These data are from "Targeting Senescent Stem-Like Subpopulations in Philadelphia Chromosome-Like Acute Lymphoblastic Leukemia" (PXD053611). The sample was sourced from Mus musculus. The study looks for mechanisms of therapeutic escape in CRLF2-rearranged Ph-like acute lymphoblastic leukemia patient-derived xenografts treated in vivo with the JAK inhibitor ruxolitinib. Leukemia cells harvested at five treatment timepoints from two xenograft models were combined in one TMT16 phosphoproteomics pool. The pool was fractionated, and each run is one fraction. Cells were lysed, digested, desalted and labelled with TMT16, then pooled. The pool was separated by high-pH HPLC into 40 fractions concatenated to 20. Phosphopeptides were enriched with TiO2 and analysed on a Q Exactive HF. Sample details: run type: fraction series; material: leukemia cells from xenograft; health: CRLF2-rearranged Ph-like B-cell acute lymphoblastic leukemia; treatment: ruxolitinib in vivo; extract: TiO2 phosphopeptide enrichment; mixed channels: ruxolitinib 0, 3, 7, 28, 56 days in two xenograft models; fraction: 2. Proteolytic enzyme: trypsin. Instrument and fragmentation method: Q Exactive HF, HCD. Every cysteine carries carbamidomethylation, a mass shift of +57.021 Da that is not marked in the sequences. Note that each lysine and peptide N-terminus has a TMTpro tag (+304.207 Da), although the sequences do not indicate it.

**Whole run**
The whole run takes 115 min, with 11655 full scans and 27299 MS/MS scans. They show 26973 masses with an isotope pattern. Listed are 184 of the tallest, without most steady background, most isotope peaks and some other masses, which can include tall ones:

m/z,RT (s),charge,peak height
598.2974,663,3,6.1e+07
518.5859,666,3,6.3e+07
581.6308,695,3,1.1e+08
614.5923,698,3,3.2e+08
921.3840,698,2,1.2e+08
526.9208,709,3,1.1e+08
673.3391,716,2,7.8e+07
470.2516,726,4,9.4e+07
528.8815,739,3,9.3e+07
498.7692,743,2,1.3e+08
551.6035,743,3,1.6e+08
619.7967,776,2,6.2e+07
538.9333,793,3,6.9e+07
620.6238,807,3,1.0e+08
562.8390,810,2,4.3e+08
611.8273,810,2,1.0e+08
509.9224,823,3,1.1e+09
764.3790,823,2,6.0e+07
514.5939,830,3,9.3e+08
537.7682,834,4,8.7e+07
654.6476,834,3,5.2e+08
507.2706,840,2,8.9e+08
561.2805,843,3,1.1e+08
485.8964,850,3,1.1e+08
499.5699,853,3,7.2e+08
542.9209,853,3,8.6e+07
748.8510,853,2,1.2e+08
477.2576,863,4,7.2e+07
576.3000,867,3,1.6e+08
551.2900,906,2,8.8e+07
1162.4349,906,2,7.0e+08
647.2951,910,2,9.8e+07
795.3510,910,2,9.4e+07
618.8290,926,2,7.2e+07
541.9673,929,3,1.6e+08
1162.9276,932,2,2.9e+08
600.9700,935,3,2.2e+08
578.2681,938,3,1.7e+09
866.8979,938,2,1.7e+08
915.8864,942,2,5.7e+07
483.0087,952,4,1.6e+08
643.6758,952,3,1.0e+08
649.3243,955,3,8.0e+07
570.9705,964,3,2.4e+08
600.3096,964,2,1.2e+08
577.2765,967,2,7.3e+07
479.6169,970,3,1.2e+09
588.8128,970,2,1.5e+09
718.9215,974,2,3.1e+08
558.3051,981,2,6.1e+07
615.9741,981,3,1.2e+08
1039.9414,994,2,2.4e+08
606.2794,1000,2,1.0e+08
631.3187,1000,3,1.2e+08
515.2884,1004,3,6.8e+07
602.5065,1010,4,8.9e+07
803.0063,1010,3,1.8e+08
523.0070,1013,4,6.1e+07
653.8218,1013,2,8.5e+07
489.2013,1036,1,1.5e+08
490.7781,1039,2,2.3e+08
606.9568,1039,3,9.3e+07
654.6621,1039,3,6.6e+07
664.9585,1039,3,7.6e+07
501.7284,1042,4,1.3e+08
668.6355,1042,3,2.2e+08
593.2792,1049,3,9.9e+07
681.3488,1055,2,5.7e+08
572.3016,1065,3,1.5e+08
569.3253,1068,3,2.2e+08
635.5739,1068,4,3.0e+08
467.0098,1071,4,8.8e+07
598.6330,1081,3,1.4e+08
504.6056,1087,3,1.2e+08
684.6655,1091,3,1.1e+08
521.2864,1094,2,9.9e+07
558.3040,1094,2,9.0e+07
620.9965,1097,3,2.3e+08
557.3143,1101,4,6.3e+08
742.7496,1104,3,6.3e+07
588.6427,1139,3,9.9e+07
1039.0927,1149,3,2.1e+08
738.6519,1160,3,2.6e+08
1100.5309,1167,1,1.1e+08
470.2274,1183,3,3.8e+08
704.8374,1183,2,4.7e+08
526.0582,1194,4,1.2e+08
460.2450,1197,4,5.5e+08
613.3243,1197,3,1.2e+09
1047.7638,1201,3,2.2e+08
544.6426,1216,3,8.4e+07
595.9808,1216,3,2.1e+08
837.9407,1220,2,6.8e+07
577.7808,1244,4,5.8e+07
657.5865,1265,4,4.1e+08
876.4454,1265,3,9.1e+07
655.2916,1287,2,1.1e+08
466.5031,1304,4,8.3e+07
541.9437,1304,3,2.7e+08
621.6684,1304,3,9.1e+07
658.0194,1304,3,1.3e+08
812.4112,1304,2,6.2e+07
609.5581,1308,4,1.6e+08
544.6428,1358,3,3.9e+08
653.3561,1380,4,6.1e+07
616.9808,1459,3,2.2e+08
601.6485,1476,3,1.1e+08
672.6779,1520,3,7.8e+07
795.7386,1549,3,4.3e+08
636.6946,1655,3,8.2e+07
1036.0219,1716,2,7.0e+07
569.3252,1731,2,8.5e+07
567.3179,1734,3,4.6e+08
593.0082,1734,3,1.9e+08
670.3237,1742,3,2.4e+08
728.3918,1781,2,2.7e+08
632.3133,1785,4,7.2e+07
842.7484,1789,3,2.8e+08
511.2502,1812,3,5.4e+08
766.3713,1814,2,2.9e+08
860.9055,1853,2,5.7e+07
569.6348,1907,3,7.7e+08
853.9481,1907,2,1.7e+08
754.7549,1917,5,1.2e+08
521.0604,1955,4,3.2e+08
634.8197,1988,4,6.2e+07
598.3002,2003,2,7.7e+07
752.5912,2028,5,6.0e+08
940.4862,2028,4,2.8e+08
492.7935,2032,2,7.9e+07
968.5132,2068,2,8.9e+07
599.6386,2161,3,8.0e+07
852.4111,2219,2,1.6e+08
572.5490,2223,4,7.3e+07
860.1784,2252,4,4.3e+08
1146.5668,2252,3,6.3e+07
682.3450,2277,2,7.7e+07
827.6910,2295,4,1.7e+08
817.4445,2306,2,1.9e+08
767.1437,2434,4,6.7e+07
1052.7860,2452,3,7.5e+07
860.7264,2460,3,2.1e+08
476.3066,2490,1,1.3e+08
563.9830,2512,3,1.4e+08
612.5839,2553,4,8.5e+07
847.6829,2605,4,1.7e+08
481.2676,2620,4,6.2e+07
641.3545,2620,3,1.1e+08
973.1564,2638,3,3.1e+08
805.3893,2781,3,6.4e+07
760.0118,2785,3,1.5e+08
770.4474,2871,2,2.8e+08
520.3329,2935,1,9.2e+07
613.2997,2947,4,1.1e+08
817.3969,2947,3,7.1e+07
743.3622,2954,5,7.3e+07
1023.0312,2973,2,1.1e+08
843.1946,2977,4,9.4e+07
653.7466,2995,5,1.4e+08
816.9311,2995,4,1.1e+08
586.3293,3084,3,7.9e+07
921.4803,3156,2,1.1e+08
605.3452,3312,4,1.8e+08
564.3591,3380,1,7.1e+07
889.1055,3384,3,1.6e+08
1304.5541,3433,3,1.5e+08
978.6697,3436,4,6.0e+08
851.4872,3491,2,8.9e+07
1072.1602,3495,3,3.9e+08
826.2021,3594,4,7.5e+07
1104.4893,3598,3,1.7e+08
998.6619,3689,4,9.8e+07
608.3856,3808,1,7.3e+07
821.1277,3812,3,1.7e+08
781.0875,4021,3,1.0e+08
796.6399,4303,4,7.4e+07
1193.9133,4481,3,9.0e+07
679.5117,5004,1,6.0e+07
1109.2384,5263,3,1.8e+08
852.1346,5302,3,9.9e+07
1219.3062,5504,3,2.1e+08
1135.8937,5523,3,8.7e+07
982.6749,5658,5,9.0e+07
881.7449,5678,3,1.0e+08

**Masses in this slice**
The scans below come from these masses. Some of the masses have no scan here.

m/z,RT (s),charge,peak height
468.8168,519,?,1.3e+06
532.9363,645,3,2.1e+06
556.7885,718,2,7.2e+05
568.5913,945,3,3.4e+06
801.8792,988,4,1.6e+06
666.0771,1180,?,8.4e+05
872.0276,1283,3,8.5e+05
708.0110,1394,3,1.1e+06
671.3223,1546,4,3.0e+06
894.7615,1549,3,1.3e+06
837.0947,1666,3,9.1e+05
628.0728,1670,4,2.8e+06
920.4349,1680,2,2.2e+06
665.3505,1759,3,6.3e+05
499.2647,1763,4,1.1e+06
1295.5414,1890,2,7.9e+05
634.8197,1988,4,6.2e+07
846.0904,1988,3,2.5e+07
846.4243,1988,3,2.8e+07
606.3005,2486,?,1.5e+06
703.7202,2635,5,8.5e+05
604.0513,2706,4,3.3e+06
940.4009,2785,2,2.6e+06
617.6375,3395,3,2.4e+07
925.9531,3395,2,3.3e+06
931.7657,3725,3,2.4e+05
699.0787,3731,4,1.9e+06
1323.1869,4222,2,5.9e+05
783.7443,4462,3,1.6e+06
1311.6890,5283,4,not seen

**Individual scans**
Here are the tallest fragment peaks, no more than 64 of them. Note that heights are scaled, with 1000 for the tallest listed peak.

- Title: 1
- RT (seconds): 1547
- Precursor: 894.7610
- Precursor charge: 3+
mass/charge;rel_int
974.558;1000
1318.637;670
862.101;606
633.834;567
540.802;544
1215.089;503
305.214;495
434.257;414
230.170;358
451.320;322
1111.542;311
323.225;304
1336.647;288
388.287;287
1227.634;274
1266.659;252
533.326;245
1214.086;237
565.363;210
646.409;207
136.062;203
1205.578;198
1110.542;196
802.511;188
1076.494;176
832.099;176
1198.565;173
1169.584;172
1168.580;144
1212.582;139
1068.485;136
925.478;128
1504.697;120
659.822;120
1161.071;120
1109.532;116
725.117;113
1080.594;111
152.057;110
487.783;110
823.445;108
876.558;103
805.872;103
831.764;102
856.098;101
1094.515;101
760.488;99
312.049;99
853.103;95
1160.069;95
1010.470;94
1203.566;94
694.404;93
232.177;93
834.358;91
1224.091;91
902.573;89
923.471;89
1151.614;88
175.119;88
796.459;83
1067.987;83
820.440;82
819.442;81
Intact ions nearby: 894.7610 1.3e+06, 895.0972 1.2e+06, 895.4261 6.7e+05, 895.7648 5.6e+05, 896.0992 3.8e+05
Annotated peaks: 451.32 y1, 565.36 y2, 694.40 y3, 823.45 y4, 1080.59 y6, 540.80 y6^2+, 1266.66 y8, 633.83 y8^2+, 434.26 b1, 533.33 b2, 646.41 b3, 802.51 b4, 974.56 b6, 487.78 b6^2+, 805.87 y11-H3PO4^2+, 1318.64 b9-H3PO4, 659.82 b9-H3PO4^2+, 1504.70 b11-H3PO4, 1010.47 b15-H3PO4^2+, 862.10 p-H3PO4^3+, 305.21 cleaved tag
Best candidate: EVIRGDCS(ph)DGETREENK
Assignment confidence: almost certain

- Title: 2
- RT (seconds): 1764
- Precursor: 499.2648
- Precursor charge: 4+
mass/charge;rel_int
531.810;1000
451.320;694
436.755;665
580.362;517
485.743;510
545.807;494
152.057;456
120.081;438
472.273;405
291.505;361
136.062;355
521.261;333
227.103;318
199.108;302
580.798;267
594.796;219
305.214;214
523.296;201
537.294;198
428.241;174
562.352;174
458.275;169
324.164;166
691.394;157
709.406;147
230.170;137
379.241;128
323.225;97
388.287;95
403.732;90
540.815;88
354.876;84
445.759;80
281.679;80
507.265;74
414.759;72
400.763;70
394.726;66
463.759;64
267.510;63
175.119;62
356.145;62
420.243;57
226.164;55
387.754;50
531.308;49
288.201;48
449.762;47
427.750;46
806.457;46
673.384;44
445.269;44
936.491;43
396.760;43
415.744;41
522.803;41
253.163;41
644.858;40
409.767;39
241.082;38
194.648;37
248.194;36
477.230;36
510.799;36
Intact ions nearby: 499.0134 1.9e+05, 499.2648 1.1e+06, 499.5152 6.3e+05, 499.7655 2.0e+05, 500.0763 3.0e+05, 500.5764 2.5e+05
Annotated peaks: 451.32 y1, 226.16 y1^2+, 580.36 y2, 709.41 y3, 806.46 y4, 403.73 y4^2+, 485.74 b5^2+, 324.16 b5^3+, 521.26 b6^2+, 594.80 b7^2+, 562.35 y2-H2O, 281.68 y2-H2O^2+, 691.39 y3-H2O, 394.73 y4-H2O^2+, 936.49 y5-NH3, 379.24 b4-H3PO4^2+, 436.76 b5-H3PO4^2+, 477.23 b5-NH3^2+, 472.27 b6-H3PO4^2+, 545.81 b7-H3PO4^2+, 199.11 internal-PE-CO, 227.10 internal-PE, 356.15 internal-PEE, 120.08 imm F, 305.21 cleaved tag
Best candidate: RRAS(ph)DAFPEEK
Assignment confidence: almost certain

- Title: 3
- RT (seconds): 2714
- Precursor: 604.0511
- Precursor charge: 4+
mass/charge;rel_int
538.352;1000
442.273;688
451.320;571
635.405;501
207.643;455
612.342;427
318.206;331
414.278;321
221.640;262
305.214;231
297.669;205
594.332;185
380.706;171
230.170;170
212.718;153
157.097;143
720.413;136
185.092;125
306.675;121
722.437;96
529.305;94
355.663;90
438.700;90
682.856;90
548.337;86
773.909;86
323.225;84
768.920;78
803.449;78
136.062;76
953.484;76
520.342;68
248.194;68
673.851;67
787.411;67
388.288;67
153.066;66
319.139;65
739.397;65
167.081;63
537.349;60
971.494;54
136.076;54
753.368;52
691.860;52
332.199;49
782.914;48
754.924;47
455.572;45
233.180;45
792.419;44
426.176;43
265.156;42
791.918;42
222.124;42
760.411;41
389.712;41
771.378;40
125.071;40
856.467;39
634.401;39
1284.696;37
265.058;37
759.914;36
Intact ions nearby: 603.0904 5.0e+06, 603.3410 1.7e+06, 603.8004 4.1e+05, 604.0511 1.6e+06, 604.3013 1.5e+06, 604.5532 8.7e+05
Annotated peaks: no ion series assigned
Best candidate: no reliable match

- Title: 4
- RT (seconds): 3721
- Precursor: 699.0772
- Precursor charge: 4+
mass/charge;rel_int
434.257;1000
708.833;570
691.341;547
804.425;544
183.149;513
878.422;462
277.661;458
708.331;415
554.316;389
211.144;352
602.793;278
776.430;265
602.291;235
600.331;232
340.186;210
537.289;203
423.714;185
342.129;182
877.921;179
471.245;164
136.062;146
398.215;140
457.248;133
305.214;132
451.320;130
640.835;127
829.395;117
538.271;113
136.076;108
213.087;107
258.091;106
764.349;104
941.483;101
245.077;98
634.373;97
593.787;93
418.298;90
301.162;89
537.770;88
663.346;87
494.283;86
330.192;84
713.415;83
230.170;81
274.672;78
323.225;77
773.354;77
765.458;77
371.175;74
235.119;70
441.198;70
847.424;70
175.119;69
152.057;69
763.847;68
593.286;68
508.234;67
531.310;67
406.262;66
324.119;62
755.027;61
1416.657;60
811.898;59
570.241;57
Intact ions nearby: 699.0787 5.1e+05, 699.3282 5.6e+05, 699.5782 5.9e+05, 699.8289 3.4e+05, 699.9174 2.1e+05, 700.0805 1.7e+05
Annotated peaks: 175.12 y1, 434.26 b1, 531.31 b2, 691.34 b3, 804.43 b4, 941.48 b5, 471.25 b5^2+, 640.84 b8^2+, 301.16 y3-H3PO4, 554.32 y5-H3PO4, 277.66 y5-H3PO4^2+, 423.71 y7-H3PO4^2+, 537.77 y9-H3PO4^2+, 602.29 y10-H3PO4^2+, 708.33 y12-H3PO4^2+, 829.40 y14-H3PO4^2+, 877.92 y15-H3PO4^2+, 406.26 a1, 663.35 a3, 776.43 a4, 183.15 internal-PL-CO, 211.14 internal-PL, 213.09 internal-PD, 235.12 internal-HP, 245.08 internal-DE, 258.09 internal-PC, 324.12 internal-EPD-H2O, 340.19 internal-PLE, 342.13 internal-EPD, 371.18 internal-PCL, 441.20 internal-PDEV, 508.23 internal-PCLH, 570.24 internal-PDEVE, 136.08 imm Y, 305.21 cleaved tag, 538.27 y9-H3PO4^2+ isotope, 602.79 y10-H3PO4^2+ isotope, 708.83 y12-H3PO4^2+ isotope
Best candidate: EPCLHPLEPDEVEYEPRGS(ph)R
Assignment confidence: almost certain

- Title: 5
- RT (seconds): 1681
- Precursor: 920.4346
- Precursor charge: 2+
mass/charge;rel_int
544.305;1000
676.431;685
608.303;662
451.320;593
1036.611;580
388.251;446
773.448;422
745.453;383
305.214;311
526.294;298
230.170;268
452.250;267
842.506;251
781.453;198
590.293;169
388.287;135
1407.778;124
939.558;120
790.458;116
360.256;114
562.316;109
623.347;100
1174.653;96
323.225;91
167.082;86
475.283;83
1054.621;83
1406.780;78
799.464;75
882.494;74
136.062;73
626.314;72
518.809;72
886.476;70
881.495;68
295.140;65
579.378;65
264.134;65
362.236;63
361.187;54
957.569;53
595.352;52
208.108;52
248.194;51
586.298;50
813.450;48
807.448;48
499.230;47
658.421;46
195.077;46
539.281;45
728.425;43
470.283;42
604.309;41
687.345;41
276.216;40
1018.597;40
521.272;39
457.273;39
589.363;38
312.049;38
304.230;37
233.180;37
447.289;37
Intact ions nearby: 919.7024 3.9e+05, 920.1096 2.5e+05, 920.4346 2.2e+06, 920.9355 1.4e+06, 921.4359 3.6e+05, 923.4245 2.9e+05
Annotated peaks: 451.32 y1, 579.38 y2, 676.43 y3, 452.25 b1, 539.28 b2, 658.42 y3-H2O, 745.45 y4-H3PO4, 842.51 y5-H3PO4, 939.56 y6-H3PO4, 470.28 y6-H3PO4^2+, 1036.61 y7-H3PO4, 518.81 y7-H3PO4^2+, 475.28 b2-CH4SO, 521.27 b2-H2O, 608.30 b3-H3PO4, 305.21 cleaved tag
Best candidate: M(ox)SS(ph)PPPS(ph)PQK
Assignment confidence: almost certain

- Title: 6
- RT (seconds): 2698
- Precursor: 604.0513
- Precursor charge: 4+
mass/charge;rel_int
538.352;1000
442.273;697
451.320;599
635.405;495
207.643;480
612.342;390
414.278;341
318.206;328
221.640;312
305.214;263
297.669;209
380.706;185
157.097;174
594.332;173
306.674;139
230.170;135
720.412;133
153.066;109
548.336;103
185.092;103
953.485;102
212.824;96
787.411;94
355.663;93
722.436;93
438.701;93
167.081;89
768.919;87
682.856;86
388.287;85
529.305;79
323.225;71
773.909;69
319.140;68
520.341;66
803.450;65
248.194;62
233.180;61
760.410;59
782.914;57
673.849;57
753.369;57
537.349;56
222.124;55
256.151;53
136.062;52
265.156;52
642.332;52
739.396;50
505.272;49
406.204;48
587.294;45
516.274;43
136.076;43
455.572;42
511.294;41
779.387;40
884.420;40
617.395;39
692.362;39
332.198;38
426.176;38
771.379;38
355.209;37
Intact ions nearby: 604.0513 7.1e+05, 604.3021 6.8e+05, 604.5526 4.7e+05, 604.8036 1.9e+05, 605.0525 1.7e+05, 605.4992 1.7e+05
Annotated peaks: no ion series assigned
Best candidate: unidentified

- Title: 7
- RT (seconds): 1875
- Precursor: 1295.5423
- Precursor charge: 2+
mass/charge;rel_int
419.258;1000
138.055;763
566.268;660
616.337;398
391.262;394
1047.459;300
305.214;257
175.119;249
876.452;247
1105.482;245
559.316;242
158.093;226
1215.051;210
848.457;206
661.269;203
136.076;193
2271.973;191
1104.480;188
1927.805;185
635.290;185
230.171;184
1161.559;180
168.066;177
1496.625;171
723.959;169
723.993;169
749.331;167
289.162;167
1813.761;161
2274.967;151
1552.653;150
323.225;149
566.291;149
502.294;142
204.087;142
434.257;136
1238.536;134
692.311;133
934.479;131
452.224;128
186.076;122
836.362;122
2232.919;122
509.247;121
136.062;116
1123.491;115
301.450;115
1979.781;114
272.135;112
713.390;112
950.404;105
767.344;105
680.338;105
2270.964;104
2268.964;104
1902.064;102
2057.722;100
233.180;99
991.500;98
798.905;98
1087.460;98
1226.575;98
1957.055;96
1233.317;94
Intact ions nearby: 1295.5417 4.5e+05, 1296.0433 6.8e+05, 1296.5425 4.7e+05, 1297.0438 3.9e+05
Annotated peaks: 175.12 y1, 289.16 y3, 452.22 y4, 509.25 y5, 566.27 y6, 419.26 b1, 566.29 b2, 680.34 b4, 158.09 y1-NH3, 272.14 y3-NH3, 635.29 y7-H3PO4, 692.31 y8-H3PO4, 749.33 y9-H3PO4, 836.36 y10-H3PO4, 950.40 y12-H3PO4, 1047.46 y13-H3PO4, 1104.48 y14-H3PO4, 1552.65 y19-H3PO4, 502.29 b2-CH4SO, 559.32 b3-CH4SO, 616.34 b4-CH4SO, 713.39 b5-CH4SO, 876.45 b6-CH4SO, 1161.56 b10-CH4SO, 391.26 a1, 136.08 imm Y, 305.21 cleaved tag, 1105.48 y14-H3PO4 isotope
Best candidate: NM(ox)GGPYGGGNYGPGGSGGS(ph)GGYGGR
Assignment confidence: highly likely

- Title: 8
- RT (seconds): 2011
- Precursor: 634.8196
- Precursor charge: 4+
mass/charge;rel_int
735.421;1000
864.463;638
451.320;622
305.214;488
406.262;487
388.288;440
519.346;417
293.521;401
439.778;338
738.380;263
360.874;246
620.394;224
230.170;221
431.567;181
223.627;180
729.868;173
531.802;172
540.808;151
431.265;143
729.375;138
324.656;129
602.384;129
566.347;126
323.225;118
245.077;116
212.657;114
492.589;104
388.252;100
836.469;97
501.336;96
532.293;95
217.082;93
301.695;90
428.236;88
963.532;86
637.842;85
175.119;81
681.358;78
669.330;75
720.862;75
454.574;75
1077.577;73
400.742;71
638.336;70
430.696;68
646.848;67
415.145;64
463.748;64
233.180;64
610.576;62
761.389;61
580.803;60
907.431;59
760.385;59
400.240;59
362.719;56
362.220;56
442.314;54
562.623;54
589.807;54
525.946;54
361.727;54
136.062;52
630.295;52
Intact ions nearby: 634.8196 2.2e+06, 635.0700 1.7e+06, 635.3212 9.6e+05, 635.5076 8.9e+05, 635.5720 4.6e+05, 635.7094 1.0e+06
Annotated peaks: 451.32 y1, 566.35 y2, 361.73 y3^2+, 439.78 y4^2+, 293.52 y4^3+, 540.81 y6^2+, 360.87 y6^3+, 646.85 y8^2+, 431.57 y8^3+, 406.26 b1, 519.35 b2, 620.39 b3, 735.42 b4, 864.46 b5, 963.53 b6, 1077.58 b7, 431.27 y4-NH3^2+, 531.80 y6-H2O^2+, 532.29 y6-NH3^2+, 589.81 y7-NH3^2+, 637.84 y8-H2O^2+, 638.34 y8-NH3^2+, 681.36 y9-H3PO4^2+, 738.38 y10-H3PO4^2+, 501.34 b2-H2O, 602.38 b3-H2O, 836.47 a5, 217.08 internal-TD, 245.08 internal-DE, 415.15 internal-PDSD, 428.24 internal-DRR, 305.21 cleaved tag
Best candidate: TLTDEVNS(ph)PDSDRRDK
Assignment confidence: highly likely
Alternatives: TLTDEVNSPDS(ph)DRRDK - less likely
Same sequence; the site is what is uncertain.

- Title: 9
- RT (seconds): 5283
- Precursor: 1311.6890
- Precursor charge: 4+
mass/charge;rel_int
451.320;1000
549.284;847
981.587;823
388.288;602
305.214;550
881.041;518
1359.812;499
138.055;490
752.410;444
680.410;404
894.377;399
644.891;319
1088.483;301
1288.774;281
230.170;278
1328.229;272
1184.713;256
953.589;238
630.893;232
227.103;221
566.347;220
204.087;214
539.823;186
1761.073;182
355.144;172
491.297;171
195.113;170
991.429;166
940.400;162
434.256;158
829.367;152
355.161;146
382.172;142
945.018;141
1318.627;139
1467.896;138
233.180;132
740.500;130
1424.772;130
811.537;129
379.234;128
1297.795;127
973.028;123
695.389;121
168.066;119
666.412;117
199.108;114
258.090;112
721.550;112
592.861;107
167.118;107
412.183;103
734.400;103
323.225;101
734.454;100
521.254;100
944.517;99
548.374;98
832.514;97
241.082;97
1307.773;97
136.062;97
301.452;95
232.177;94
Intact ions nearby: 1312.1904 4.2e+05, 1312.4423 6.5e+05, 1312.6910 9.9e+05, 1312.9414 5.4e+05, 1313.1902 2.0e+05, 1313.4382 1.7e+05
Annotated peaks: 451.32 y1, 695.39 y3, 752.41 y4, 1184.71 y5, 592.86 y5^2+, 1297.80 y6, 1467.90 y8, 734.45 y8^2+, 832.51 y10^2+, 1761.07 y11, 881.04 y11^2+, 434.26 b1, 549.28 b2, 981.59 b3, 491.30 b3^2+, 734.40 y4-H2O, 953.59 a3, 355.14 internal-PCP, 355.16 internal-PEQ, 379.23 internal-LPAP, 412.18 internal-GPEQ, 305.21 cleaved tag
Best candidate: EDKVPM(ox)AGVGGTEGPEQLPAPCPSQTGS(ph)PPVGLIKGDEK picked at isotope +1
Assignment confidence: about even
Alternatives: EDKVPM(ox)AGVGGTEGPEQLPAPCPS(ph)QTGSPPVGLIKGDEK picked at isotope +1 - less likely; EDKVPM(ox)AGVGGT(ph)EGPEQLPAPCPSQTGSPPVGLIKGDEK picked at isotope +1 - less likely; EDKVPM(ox)AGVGGTEGPEQLPAPCPSQT(ph)GSPPVGLIKGDEK picked at isotope +1 - less likely
Same sequence; the site is what is uncertain.

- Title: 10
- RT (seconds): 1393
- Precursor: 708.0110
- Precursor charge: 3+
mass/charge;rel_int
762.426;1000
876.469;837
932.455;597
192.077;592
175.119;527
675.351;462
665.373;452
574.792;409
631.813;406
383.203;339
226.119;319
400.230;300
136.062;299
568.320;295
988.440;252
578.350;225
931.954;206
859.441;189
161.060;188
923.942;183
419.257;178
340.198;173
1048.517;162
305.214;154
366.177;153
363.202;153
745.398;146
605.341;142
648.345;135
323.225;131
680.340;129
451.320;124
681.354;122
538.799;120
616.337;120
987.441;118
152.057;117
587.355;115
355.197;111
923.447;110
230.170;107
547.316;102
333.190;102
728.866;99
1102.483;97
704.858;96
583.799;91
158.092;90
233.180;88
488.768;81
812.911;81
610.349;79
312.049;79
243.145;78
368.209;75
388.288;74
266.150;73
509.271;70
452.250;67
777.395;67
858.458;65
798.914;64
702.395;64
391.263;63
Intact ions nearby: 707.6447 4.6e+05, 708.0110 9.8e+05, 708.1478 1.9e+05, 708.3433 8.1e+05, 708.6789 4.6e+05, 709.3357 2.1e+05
Annotated peaks: 175.12 y1, 400.23 y3, 568.32 y5, 665.37 y6, 333.19 y6^2+, 762.43 y7, 876.47 y8, 1048.52 y10, 704.86 y13^2+, 419.26 b1, 547.32 b2, 158.09 y1-NH3, 383.20 y3-NH3, 648.35 y6-NH3, 745.40 y7-NH3, 859.44 y8-NH3, 616.34 b3-H3PO4, 488.77 b6-H3PO4^2+, 574.79 b8-H3PO4^2+, 631.81 b9-H3PO4^2+, 680.34 b10-H3PO4^2+, 728.87 b11-H3PO4^2+, 777.40 b12-H3PO4^2+, 812.91 b13-H3PO4^2+, 391.26 a1, 675.35 p-H3PO4^3+, 226.12 internal-PQ, 266.15 internal-PPA, 363.20 internal-PPPA, 305.21 cleaved tag
Best candidate: NQS(ph)FGRGDNPPPAPQR
Assignment confidence: almost certain

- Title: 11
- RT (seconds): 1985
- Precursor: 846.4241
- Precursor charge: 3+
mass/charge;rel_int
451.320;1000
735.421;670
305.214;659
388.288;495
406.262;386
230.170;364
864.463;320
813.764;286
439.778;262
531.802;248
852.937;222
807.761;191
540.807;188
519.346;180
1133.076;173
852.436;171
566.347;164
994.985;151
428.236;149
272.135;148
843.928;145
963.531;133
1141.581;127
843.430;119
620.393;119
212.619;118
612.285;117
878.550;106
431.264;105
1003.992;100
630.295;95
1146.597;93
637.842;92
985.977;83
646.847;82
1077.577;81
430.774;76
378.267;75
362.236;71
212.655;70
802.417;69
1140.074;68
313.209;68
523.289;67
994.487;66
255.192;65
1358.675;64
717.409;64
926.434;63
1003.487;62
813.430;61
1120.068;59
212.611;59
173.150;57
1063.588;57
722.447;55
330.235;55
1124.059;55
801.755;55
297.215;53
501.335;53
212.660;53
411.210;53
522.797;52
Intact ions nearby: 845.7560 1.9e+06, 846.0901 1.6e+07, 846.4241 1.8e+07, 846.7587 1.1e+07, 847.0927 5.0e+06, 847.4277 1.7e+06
Annotated peaks: 451.32 y1, 566.35 y2, 722.45 y3, 878.55 y4, 439.78 y4^2+, 540.81 y6^2+, 646.85 y8^2+, 406.26 b1, 519.35 b2, 620.39 b3, 735.42 b4, 864.46 b5, 963.53 b6, 1077.58 b7, 430.77 y4-H2O^2+, 431.26 y4-NH3^2+, 1063.59 y6-NH3, 531.80 y6-H2O^2+, 637.84 y8-H2O^2+, 852.44 y12-H3PO4^2+, 501.34 b2-H2O, 717.41 b4-H2O, 1146.60 b8-H3PO4, 1358.68 b10-H3PO4, 994.49 b15-H3PO4^2+, 378.27 a1, 813.43 p-H3PO4^3+, 272.14 internal-DR, 313.21 internal-RR, 428.24 internal-DRR, 305.21 cleaved tag, 813.76 p-H3PO4^3+ isotope, 852.94 y12-H3PO4^2+ isotope, 994.99 b15-H3PO4^2+ isotope
Best candidate: TLTDEVNS(ph)PDSDRRDK picked at isotope +1
Assignment confidence: highly likely

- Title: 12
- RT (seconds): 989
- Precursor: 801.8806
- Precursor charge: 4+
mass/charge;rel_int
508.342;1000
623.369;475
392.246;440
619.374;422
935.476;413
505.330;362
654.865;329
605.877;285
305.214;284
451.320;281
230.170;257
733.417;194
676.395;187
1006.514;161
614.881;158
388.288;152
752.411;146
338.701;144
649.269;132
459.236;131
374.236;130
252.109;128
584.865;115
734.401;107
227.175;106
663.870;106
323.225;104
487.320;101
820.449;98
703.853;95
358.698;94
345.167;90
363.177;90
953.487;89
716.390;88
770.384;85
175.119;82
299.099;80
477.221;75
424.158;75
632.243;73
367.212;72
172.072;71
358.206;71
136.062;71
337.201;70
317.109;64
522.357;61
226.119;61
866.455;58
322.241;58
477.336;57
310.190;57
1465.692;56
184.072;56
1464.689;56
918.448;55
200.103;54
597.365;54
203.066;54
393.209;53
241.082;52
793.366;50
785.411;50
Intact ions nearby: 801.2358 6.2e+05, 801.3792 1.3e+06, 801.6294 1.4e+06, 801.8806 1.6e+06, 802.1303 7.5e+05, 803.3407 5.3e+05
Annotated peaks: 451.32 y1, 508.34 y2, 623.37 y3, 752.41 y4, 866.46 y5, 953.49 y6, 392.25 b1, 505.33 b2, 619.37 b3, 676.40 b4, 733.42 b5, 820.45 b6, 935.48 b7, 1006.51 b8, 1464.69 b12, 734.40 y4-H2O, 487.32 b2-H2O, 716.39 b5-NH3, 918.45 b7-NH3, 477.34 a2, 172.07 internal-NG, 200.10 internal-AQ, 203.07 internal-SD, 226.12 internal-PQ, 252.11 internal-NH, 299.10 internal-DSN-H2O, 317.11 internal-DSN, 363.18 internal-HPQ, 424.16 internal-HNGD, 477.22 internal-NHPQ, 649.27 internal-PQHNGD, 305.21 cleaved tag, 1465.69 b12 isotope
Best candidate: SLNGGSDAQESNHPQHNGDSNEDGK picked at isotope +2
Assignment confidence: highly likely

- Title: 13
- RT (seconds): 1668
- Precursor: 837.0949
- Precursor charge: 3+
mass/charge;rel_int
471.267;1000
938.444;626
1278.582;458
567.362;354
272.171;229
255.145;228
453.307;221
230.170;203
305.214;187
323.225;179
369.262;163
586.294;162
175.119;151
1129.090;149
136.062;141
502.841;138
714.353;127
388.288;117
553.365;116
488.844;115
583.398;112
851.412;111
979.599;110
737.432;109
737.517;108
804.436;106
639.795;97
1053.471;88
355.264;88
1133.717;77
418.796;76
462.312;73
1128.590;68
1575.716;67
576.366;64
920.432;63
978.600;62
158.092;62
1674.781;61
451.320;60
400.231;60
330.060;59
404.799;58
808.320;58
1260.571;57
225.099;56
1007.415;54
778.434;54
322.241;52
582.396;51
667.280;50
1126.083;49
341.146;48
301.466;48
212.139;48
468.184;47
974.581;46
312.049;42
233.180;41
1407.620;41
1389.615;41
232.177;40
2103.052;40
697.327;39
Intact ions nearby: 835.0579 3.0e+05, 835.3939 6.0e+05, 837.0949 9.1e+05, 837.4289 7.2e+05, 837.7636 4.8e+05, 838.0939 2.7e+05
Annotated peaks: 175.12 y1, 272.17 y2, 400.23 y3, 471.27 y4, 586.29 y5, 714.35 y6, 851.41 y7, 938.44 y8, 1053.47 y9, 1278.58 y11, 639.80 y11^2+, 1407.62 y12, 737.52 b1, 369.26 b1^2+, 418.80 b2^2+, 158.09 y1-NH3, 255.15 y2-NH3, 697.33 y6-NH3, 920.43 y8-H2O, 1260.57 y11-H2O, 1389.62 y12-H2O, 1575.72 y14-H3PO4, 1674.78 y15-H3PO4, 453.31 b3-H3PO4^2+, 502.84 b4-H3PO4^2+, 1133.72 b5-H3PO4, 567.36 b5-H3PO4^2+, 737.43 b8-H3PO4^2+, 804.44 p-H3PO4^3+, 225.10 internal-SH, 341.15 internal-PQD, 468.18 internal-QDSH, 305.21 cleaved tag
Best candidate: KVS(ph)VEPQDSHQDAQPR
Assignment confidence: almost certain

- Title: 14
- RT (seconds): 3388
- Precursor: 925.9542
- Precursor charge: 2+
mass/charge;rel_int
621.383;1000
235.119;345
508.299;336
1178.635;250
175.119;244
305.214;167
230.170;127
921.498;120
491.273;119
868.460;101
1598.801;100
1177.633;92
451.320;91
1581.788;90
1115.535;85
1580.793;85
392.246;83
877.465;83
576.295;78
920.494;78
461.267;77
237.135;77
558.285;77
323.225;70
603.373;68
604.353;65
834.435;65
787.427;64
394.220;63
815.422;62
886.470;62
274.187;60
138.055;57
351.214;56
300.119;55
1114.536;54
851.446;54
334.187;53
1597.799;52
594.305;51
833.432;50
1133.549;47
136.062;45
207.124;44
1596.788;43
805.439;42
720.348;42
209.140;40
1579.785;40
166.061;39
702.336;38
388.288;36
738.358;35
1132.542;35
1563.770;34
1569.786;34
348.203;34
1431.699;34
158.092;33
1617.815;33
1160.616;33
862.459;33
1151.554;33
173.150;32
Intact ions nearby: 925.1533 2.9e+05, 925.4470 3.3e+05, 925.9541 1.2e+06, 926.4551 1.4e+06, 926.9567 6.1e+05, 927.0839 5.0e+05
Annotated peaks: 175.12 y1, 274.19 y2, 508.30 y4, 621.38 y5, 920.49 y8, 1177.63 y11, 392.25 b1, 158.09 y1-NH3, 394.22 y3-NH3, 491.27 y4-NH3, 604.35 y5-NH3, 805.44 y7-H2O, 1160.62 y11-NH3, 461.27 b2-H3PO4, 576.30 b3-H3PO4, 720.35 b5-H3PO4, 833.43 b6-H3PO4, 1132.54 b9-H3PO4, 207.12 internal-PH-CO, 209.14 internal-HV-CO, 235.12 internal-PH, 237.14 internal-HV, 300.12 internal-PSD, 334.19 internal-PHV, 348.20 internal-IPH, 305.21 cleaved tag, 1133.55 b9-H3PO4 isotope
Best candidate: SS(ph)DSGLPSDIPHVR
Assignment confidence: about even
Alternatives: SSDSGLPS(ph)DIPHVR - less likely; SSDS(ph)GLPSDIPHVR - less likely
Same sequence; the site is what is uncertain.

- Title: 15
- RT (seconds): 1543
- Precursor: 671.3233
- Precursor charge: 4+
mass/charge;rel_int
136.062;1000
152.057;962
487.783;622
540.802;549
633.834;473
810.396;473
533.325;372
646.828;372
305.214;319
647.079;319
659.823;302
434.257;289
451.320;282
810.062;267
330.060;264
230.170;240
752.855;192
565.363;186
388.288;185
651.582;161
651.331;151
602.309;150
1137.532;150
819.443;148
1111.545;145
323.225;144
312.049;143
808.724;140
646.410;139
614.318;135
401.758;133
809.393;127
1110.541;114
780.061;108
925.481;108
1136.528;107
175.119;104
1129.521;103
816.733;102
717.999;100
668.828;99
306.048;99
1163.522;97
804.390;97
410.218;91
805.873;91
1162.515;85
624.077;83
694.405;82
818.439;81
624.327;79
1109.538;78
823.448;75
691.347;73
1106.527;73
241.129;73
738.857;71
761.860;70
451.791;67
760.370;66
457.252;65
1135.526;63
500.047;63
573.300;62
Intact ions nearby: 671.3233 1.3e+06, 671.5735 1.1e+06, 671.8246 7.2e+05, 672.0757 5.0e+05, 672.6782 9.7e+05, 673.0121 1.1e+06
The same neutral mass as scan 1, at another charge and at about the same time. Shared peaks include that scan's b3, b6^2+, y1, y2, y3, y4, y6^2+ and y8^2+.
Annotated peaks: 451.32 y1, 565.36 y2, 694.41 y3, 823.45 y4, 540.80 y6^2+, 633.83 y8^2+, 691.35 y9^2+, 434.26 b1, 533.33 b2, 646.41 b3, 401.76 b4^2+, 487.78 b6^2+, 805.87 y11-H3PO4^2+, 602.31 b8-H3PO4^2+, 659.82 b9-H3PO4^2+, 752.86 b11-H3PO4^2+, 646.83 p-H3PO4^4+, 305.21 cleaved tag, 647.08 p-H3PO4^4+ isotope
Best candidate: EVIRGDCS(ph)DGETREENK
Assignment confidence: almost certain

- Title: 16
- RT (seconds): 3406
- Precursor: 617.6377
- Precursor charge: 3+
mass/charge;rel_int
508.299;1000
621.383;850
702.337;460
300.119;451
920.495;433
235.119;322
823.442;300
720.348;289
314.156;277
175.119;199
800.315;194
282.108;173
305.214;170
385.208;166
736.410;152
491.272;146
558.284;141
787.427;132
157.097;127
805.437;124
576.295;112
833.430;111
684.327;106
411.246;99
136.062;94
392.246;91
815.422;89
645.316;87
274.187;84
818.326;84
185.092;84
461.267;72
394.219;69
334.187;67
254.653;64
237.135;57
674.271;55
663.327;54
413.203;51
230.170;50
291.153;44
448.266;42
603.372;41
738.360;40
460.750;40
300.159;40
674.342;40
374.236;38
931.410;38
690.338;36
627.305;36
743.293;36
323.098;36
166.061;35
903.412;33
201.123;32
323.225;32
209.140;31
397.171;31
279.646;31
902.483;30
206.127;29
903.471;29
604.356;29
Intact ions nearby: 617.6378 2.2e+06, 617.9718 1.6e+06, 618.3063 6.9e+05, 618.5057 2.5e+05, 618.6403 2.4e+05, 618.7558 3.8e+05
Annotated peaks: 175.12 y1, 274.19 y2, 411.25 y3, 206.13 y3^2+, 508.30 y4, 254.65 y4^2+, 621.38 y5, 736.41 y6, 823.44 y7, 920.50 y8, 460.75 y8^2+, 392.25 b1, 674.27 b3, 818.33 b5, 931.41 b6, 394.22 y3-NH3, 491.27 y4-NH3, 604.36 y5-NH3, 805.44 y7-H2O, 902.48 y8-H2O, 903.47 y8-NH3, 461.27 b2-H3PO4, 576.30 b3-H3PO4, 663.33 b4-H3PO4, 743.29 b4-H2O, 720.35 b5-H3PO4, 800.32 b5-H2O, 833.43 b6-H3PO4, 903.41 a6, 157.10 internal-PS-CO, 185.09 internal-PS, 209.14 internal-HV-CO, 235.12 internal-PH, 237.14 internal-HV, 282.11 internal-PSD-H2O, 300.12 internal-PSD, 334.19 internal-PHV, 413.20 internal-LPSD, 305.21 cleaved tag
Best candidate: SS(ph)DSGLPSDIPHVR
Assignment confidence: highly likely
Alternatives: S(ph)SDSGLPSDIPHVR - less likely
Same sequence; the site is what is uncertain.

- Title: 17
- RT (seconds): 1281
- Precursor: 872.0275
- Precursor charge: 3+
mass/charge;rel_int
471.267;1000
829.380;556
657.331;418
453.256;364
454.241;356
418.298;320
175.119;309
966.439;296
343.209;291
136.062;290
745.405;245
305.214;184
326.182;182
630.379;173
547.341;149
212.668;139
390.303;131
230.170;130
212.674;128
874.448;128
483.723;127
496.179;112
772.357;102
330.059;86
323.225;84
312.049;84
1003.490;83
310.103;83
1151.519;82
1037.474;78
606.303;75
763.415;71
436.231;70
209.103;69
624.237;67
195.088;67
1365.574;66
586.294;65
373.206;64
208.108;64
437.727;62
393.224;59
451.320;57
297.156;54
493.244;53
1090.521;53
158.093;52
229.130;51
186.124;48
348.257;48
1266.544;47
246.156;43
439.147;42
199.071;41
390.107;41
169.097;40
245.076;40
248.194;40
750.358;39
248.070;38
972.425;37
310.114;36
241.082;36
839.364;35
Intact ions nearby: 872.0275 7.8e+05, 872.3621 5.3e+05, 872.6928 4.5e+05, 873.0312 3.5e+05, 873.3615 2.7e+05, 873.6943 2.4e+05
Annotated peaks: 175.12 y1, 246.16 y2, 343.21 y3, 471.27 y4, 586.29 y5, 657.33 y6, 772.36 y7, 829.38 y8, 966.44 y9, 483.72 y9^2+, 1037.47 y10, 1151.52 y11, 1266.54 y12, 418.30 b1, 547.34 b2, 972.43 b5, 158.09 y1-NH3, 229.13 y2-NH3, 326.18 y3-NH3, 453.26 y4-H2O, 454.24 y4-NH3, 630.38 b3-H3PO4, 745.41 b4-H3PO4, 874.45 b5-H3PO4, 1003.49 b6-H3PO4, 1090.52 b7-H3PO4, 1365.57 b9-H3PO4, 390.30 a1, 839.36 p-H3PO4^3+, 169.10 internal-PA, 195.09 internal-HG, 209.10 internal-AH, 245.08 internal-DE, 248.07 internal-SC, 297.16 internal-QPA, 310.11 internal-HGD, 390.11 internal-CDN, 305.21 cleaved tag
Best candidate: IET(ph)DEESCDNAHGDADQPAR
Assignment confidence: almost certain

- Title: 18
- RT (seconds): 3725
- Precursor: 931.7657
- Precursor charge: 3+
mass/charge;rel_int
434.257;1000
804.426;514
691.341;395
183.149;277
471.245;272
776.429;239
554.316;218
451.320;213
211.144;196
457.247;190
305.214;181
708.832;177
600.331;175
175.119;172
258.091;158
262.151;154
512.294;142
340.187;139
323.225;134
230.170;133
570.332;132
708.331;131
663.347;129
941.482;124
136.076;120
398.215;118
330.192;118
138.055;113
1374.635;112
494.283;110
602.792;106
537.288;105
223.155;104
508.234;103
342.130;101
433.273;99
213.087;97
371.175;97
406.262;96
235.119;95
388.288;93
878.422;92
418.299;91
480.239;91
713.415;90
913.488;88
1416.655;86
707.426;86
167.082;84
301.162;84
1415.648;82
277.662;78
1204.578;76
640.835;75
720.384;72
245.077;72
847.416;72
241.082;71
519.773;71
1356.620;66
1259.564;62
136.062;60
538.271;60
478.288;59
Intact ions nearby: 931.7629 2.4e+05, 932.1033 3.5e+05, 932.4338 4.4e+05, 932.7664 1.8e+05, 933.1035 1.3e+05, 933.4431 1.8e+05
Same neutral mass as scan 4, at another charge and at about the same time. The peaks in common include scan 4's b1, b3, b4, b5, b5^2+, b8^2+ and y1.
Annotated peaks: 175.12 y1, 434.26 b1, 691.34 b3, 804.43 b4, 941.48 b5, 471.25 b5^2+, 519.77 b6^2+, 640.84 b8^2+, 301.16 y3-H3PO4, 554.32 y5-H3PO4, 277.66 y5-H3PO4^2+, 1415.65 y12-H3PO4, 708.33 y12-H3PO4^2+, 406.26 a1, 663.35 a3, 776.43 a4, 913.49 a5, 340.19 internal-PLE, 342.13 internal-EPD, 371.18 internal-PCL, 508.23 internal-PCLH, 136.08 imm Y, 305.21 cleaved tag, 708.83 y12-H3PO4^2+ isotope, 1416.66 y12-H3PO4 isotope
Best candidate: EPCLHPLEPDEVEYEPRGS(ph)R
Assignment confidence: highly likely

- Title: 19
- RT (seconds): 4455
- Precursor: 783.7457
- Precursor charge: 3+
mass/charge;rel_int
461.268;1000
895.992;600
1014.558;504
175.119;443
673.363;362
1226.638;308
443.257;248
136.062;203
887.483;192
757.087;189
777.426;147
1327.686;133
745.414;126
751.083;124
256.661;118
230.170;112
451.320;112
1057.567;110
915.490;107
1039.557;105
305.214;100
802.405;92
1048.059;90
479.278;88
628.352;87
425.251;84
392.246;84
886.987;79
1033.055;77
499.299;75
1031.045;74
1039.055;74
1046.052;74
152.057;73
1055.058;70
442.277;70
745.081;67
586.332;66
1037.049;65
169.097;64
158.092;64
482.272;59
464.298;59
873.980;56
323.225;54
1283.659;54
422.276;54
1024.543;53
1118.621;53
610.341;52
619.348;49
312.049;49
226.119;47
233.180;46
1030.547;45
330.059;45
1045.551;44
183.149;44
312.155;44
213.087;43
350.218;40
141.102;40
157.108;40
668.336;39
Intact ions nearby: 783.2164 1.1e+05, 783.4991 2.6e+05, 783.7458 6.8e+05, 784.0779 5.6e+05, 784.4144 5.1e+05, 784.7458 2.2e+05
Annotated peaks: 175.12 y1, 442.28 y4, 499.30 y5, 586.33 y6, 673.36 y7, 802.41 y8, 915.49 y9, 1014.56 y10, 1226.64 y12, 1327.69 y13, 895.99 y17^2+, 392.25 b1, 668.34 b9^2+, 157.11 y1-H2O, 158.09 y1-NH3, 425.25 y4-NH3, 482.27 y5-NH3, 886.99 y17-H2O^2+, 887.48 y17-NH3^2+, 461.27 b2-H3PO4, 619.35 b9-H3PO4^2+, 751.08 p-H3PO4^3+, 141.10 internal-PA-CO, 169.10 internal-PA, 213.09 internal-PD, 226.12 internal-GPA, 312.16 internal-PDV, 464.30 internal-PPLR, 305.21 cleaved tag
Best candidate: SS(ph)PPLRTPDVLESSGPAVR
Assignment confidence: highly likely

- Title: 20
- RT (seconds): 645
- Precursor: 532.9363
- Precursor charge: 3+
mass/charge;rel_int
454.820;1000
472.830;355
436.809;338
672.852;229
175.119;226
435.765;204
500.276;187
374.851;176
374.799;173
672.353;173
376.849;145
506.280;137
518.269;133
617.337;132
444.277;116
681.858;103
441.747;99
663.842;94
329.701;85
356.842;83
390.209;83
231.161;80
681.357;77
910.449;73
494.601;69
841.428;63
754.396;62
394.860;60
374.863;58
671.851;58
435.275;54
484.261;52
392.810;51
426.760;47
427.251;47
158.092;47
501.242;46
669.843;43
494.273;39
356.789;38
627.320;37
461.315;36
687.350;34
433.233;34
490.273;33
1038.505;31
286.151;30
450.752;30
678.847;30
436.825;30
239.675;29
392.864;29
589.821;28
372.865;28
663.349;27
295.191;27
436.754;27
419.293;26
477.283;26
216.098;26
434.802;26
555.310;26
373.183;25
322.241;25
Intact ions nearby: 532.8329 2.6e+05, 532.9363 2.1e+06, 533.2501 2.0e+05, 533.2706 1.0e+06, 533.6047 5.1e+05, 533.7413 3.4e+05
Annotated peaks: 175.12 y1, 390.21 y3, 518.27 y4, 617.34 y5, 754.40 y6, 841.43 y7, 461.32 b1, 231.16 b1^2+, 295.19 b2^2+, 158.09 y1-NH3, 286.15 y2-NH3, 373.18 y3-NH3, 501.24 y4-NH3, 910.45 y8-H3PO4, 1038.51 y9-H3PO4, 329.70 b3-H3PO4^2+, 441.75 b5-H3PO4^2+, 555.31 b7-H3PO4^2+, 500.28 p-H3PO4^3+
Best candidate: RQS(ph)SHVQSQR
Assignment confidence: almost certain

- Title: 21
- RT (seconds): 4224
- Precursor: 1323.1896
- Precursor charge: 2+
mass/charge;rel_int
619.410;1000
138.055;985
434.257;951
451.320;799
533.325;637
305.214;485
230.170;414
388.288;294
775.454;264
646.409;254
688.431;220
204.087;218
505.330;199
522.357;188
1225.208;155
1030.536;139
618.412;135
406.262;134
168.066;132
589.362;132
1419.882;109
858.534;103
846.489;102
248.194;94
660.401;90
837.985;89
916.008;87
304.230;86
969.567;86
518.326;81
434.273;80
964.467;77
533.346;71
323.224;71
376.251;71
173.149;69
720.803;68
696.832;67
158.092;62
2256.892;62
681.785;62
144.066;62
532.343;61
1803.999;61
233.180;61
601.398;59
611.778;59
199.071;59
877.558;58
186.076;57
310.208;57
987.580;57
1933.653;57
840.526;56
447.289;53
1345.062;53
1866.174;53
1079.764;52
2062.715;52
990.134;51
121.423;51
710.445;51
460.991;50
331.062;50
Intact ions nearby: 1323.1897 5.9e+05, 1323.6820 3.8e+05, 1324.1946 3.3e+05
Annotated peaks: 451.32 y1, 522.36 y2, 619.41 y3, 434.26 b1, 533.33 b2, 646.41 b3, 775.45 b4, 846.49 b5, 601.40 y3-H2O, 688.43 y4-H3PO4, 858.53 y6-H3PO4, 987.58 y7-H3PO4, 1419.88 y8-H3PO4, 710.45 y8-H3PO4^2+, 1030.54 b7-H3PO4, 406.26 a1, 505.33 a2, 618.41 a3, 305.21 cleaved tag
Best candidate: EVIEAS(ph)DKEGLS(ph)PAK
Assignment confidence: almost certain

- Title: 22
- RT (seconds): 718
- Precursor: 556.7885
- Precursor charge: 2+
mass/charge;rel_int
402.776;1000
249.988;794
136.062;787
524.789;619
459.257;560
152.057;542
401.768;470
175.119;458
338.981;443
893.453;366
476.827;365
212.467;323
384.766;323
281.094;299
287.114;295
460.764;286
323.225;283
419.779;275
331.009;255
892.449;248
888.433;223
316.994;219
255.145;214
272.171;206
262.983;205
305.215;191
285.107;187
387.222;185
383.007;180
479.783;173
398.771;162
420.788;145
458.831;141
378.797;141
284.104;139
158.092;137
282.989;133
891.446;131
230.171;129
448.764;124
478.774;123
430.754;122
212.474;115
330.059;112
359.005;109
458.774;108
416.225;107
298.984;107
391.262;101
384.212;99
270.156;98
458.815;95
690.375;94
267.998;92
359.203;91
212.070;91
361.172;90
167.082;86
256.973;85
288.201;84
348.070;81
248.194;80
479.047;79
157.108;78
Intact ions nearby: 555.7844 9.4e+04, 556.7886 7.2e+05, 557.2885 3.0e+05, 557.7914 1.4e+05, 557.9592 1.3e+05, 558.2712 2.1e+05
Annotated peaks: 175.12 y1, 272.17 y2, 359.20 y3, 157.11 y1-H2O, 158.09 y1-NH3, 255.15 y2-NH3, 690.38 b4-CH4SO, 391.26 a1, 524.79 p-CH4SO^2+, 305.22 cleaved tag
Best candidate: NTSM(ox)SPR
Assignment confidence: highly likely

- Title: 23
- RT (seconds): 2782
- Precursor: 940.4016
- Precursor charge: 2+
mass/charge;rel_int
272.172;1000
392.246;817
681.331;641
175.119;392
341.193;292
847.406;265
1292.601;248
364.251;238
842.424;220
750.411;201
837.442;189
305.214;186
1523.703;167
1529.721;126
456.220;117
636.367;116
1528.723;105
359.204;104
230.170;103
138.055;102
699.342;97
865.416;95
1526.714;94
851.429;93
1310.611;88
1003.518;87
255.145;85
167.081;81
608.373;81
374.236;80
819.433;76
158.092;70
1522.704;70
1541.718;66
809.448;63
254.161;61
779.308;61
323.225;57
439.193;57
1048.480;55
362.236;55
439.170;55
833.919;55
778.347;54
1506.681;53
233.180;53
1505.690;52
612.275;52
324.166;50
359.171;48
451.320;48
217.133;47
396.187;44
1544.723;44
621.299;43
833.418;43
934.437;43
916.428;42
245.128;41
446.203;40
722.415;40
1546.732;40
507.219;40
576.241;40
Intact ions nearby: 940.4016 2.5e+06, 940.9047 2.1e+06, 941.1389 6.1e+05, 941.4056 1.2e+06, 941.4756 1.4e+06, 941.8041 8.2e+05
Annotated peaks: 175.12 y1, 272.17 y2, 439.17 y3, 779.31 y6, 392.25 b1, 636.37 b3, 750.41 b4, 837.44 b5, 158.09 y1-NH3, 254.16 y2-H2O, 255.15 y2-NH3, 341.19 y3-H3PO4, 456.22 y4-H3PO4, 681.33 y6-H3PO4, 819.43 b5-H2O, 1003.52 b7-H3PO4, 364.25 a1, 608.37 a3, 722.42 a4, 809.45 a5, 217.13 internal-PF-CO, 245.13 internal-PF, 359.17 internal-PFN, 446.20 internal-PFNS, 305.21 cleaved tag
Best candidate: SPFNSPS(ph)PQDS(ph)PR
Assignment confidence: highly likely
Alternatives: SPFNS(ph)PSPQDS(ph)PR - less likely
Same sequence; the site is what is uncertain.

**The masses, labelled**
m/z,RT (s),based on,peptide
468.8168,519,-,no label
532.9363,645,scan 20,RQS(ph)SHVQSQR
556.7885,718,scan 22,NTSM(ox)SPR
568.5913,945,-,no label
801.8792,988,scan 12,SLNGGSDAQESNHPQHNGDSNEDGK picked at isotope +2
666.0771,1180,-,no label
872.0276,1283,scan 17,IET(ph)DEESCDNAHGDADQPAR
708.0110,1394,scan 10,NQS(ph)FGRGDNPPPAPQR
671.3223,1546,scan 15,EVIRGDCS(ph)DGETREENK
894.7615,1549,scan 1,EVIRGDCS(ph)DGETREENK
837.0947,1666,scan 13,KVS(ph)VEPQDSHQDAQPR
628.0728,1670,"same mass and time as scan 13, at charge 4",KVS(ph)VEPQDSHQDAQPR
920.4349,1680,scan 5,M(ox)SS(ph)PPPS(ph)PQK
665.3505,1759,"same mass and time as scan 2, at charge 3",RRAS(ph)DAFPEEK
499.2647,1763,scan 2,RRAS(ph)DAFPEEK
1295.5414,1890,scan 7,NM(ox)GGPYGGGNYGPGGSGGS(ph)GGYGGR
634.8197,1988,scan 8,TLTDEVNS(ph)PDSDRRDK (site uncertain)
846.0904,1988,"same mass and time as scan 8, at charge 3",TLTDEVNS(ph)PDSDRRDK (site uncertain)
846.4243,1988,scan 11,TLTDEVNS(ph)PDSDRRDK picked at isotope +1
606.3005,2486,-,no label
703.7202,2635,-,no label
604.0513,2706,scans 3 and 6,no label
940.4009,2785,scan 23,SPFNSPS(ph)PQDS(ph)PR (site uncertain)
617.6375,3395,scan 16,SS(ph)DSGLPSDIPHVR (site uncertain)
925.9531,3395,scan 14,SS(ph)DSGLPSDIPHVR (site uncertain)
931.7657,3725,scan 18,EPCLHPLEPDEVEYEPRGS(ph)R
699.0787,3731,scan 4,EPCLHPLEPDEVEYEPRGS(ph)R
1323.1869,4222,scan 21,EVIEAS(ph)DKEGLS(ph)PAK
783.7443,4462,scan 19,SS(ph)PPLRTPDVLESSGPAVR
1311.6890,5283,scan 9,EDKVPM(ox)AGVGGTEGPEQLPAPCPSQTGS(ph)PPVGLIKGDEK picked at isotope +1 (only a guess)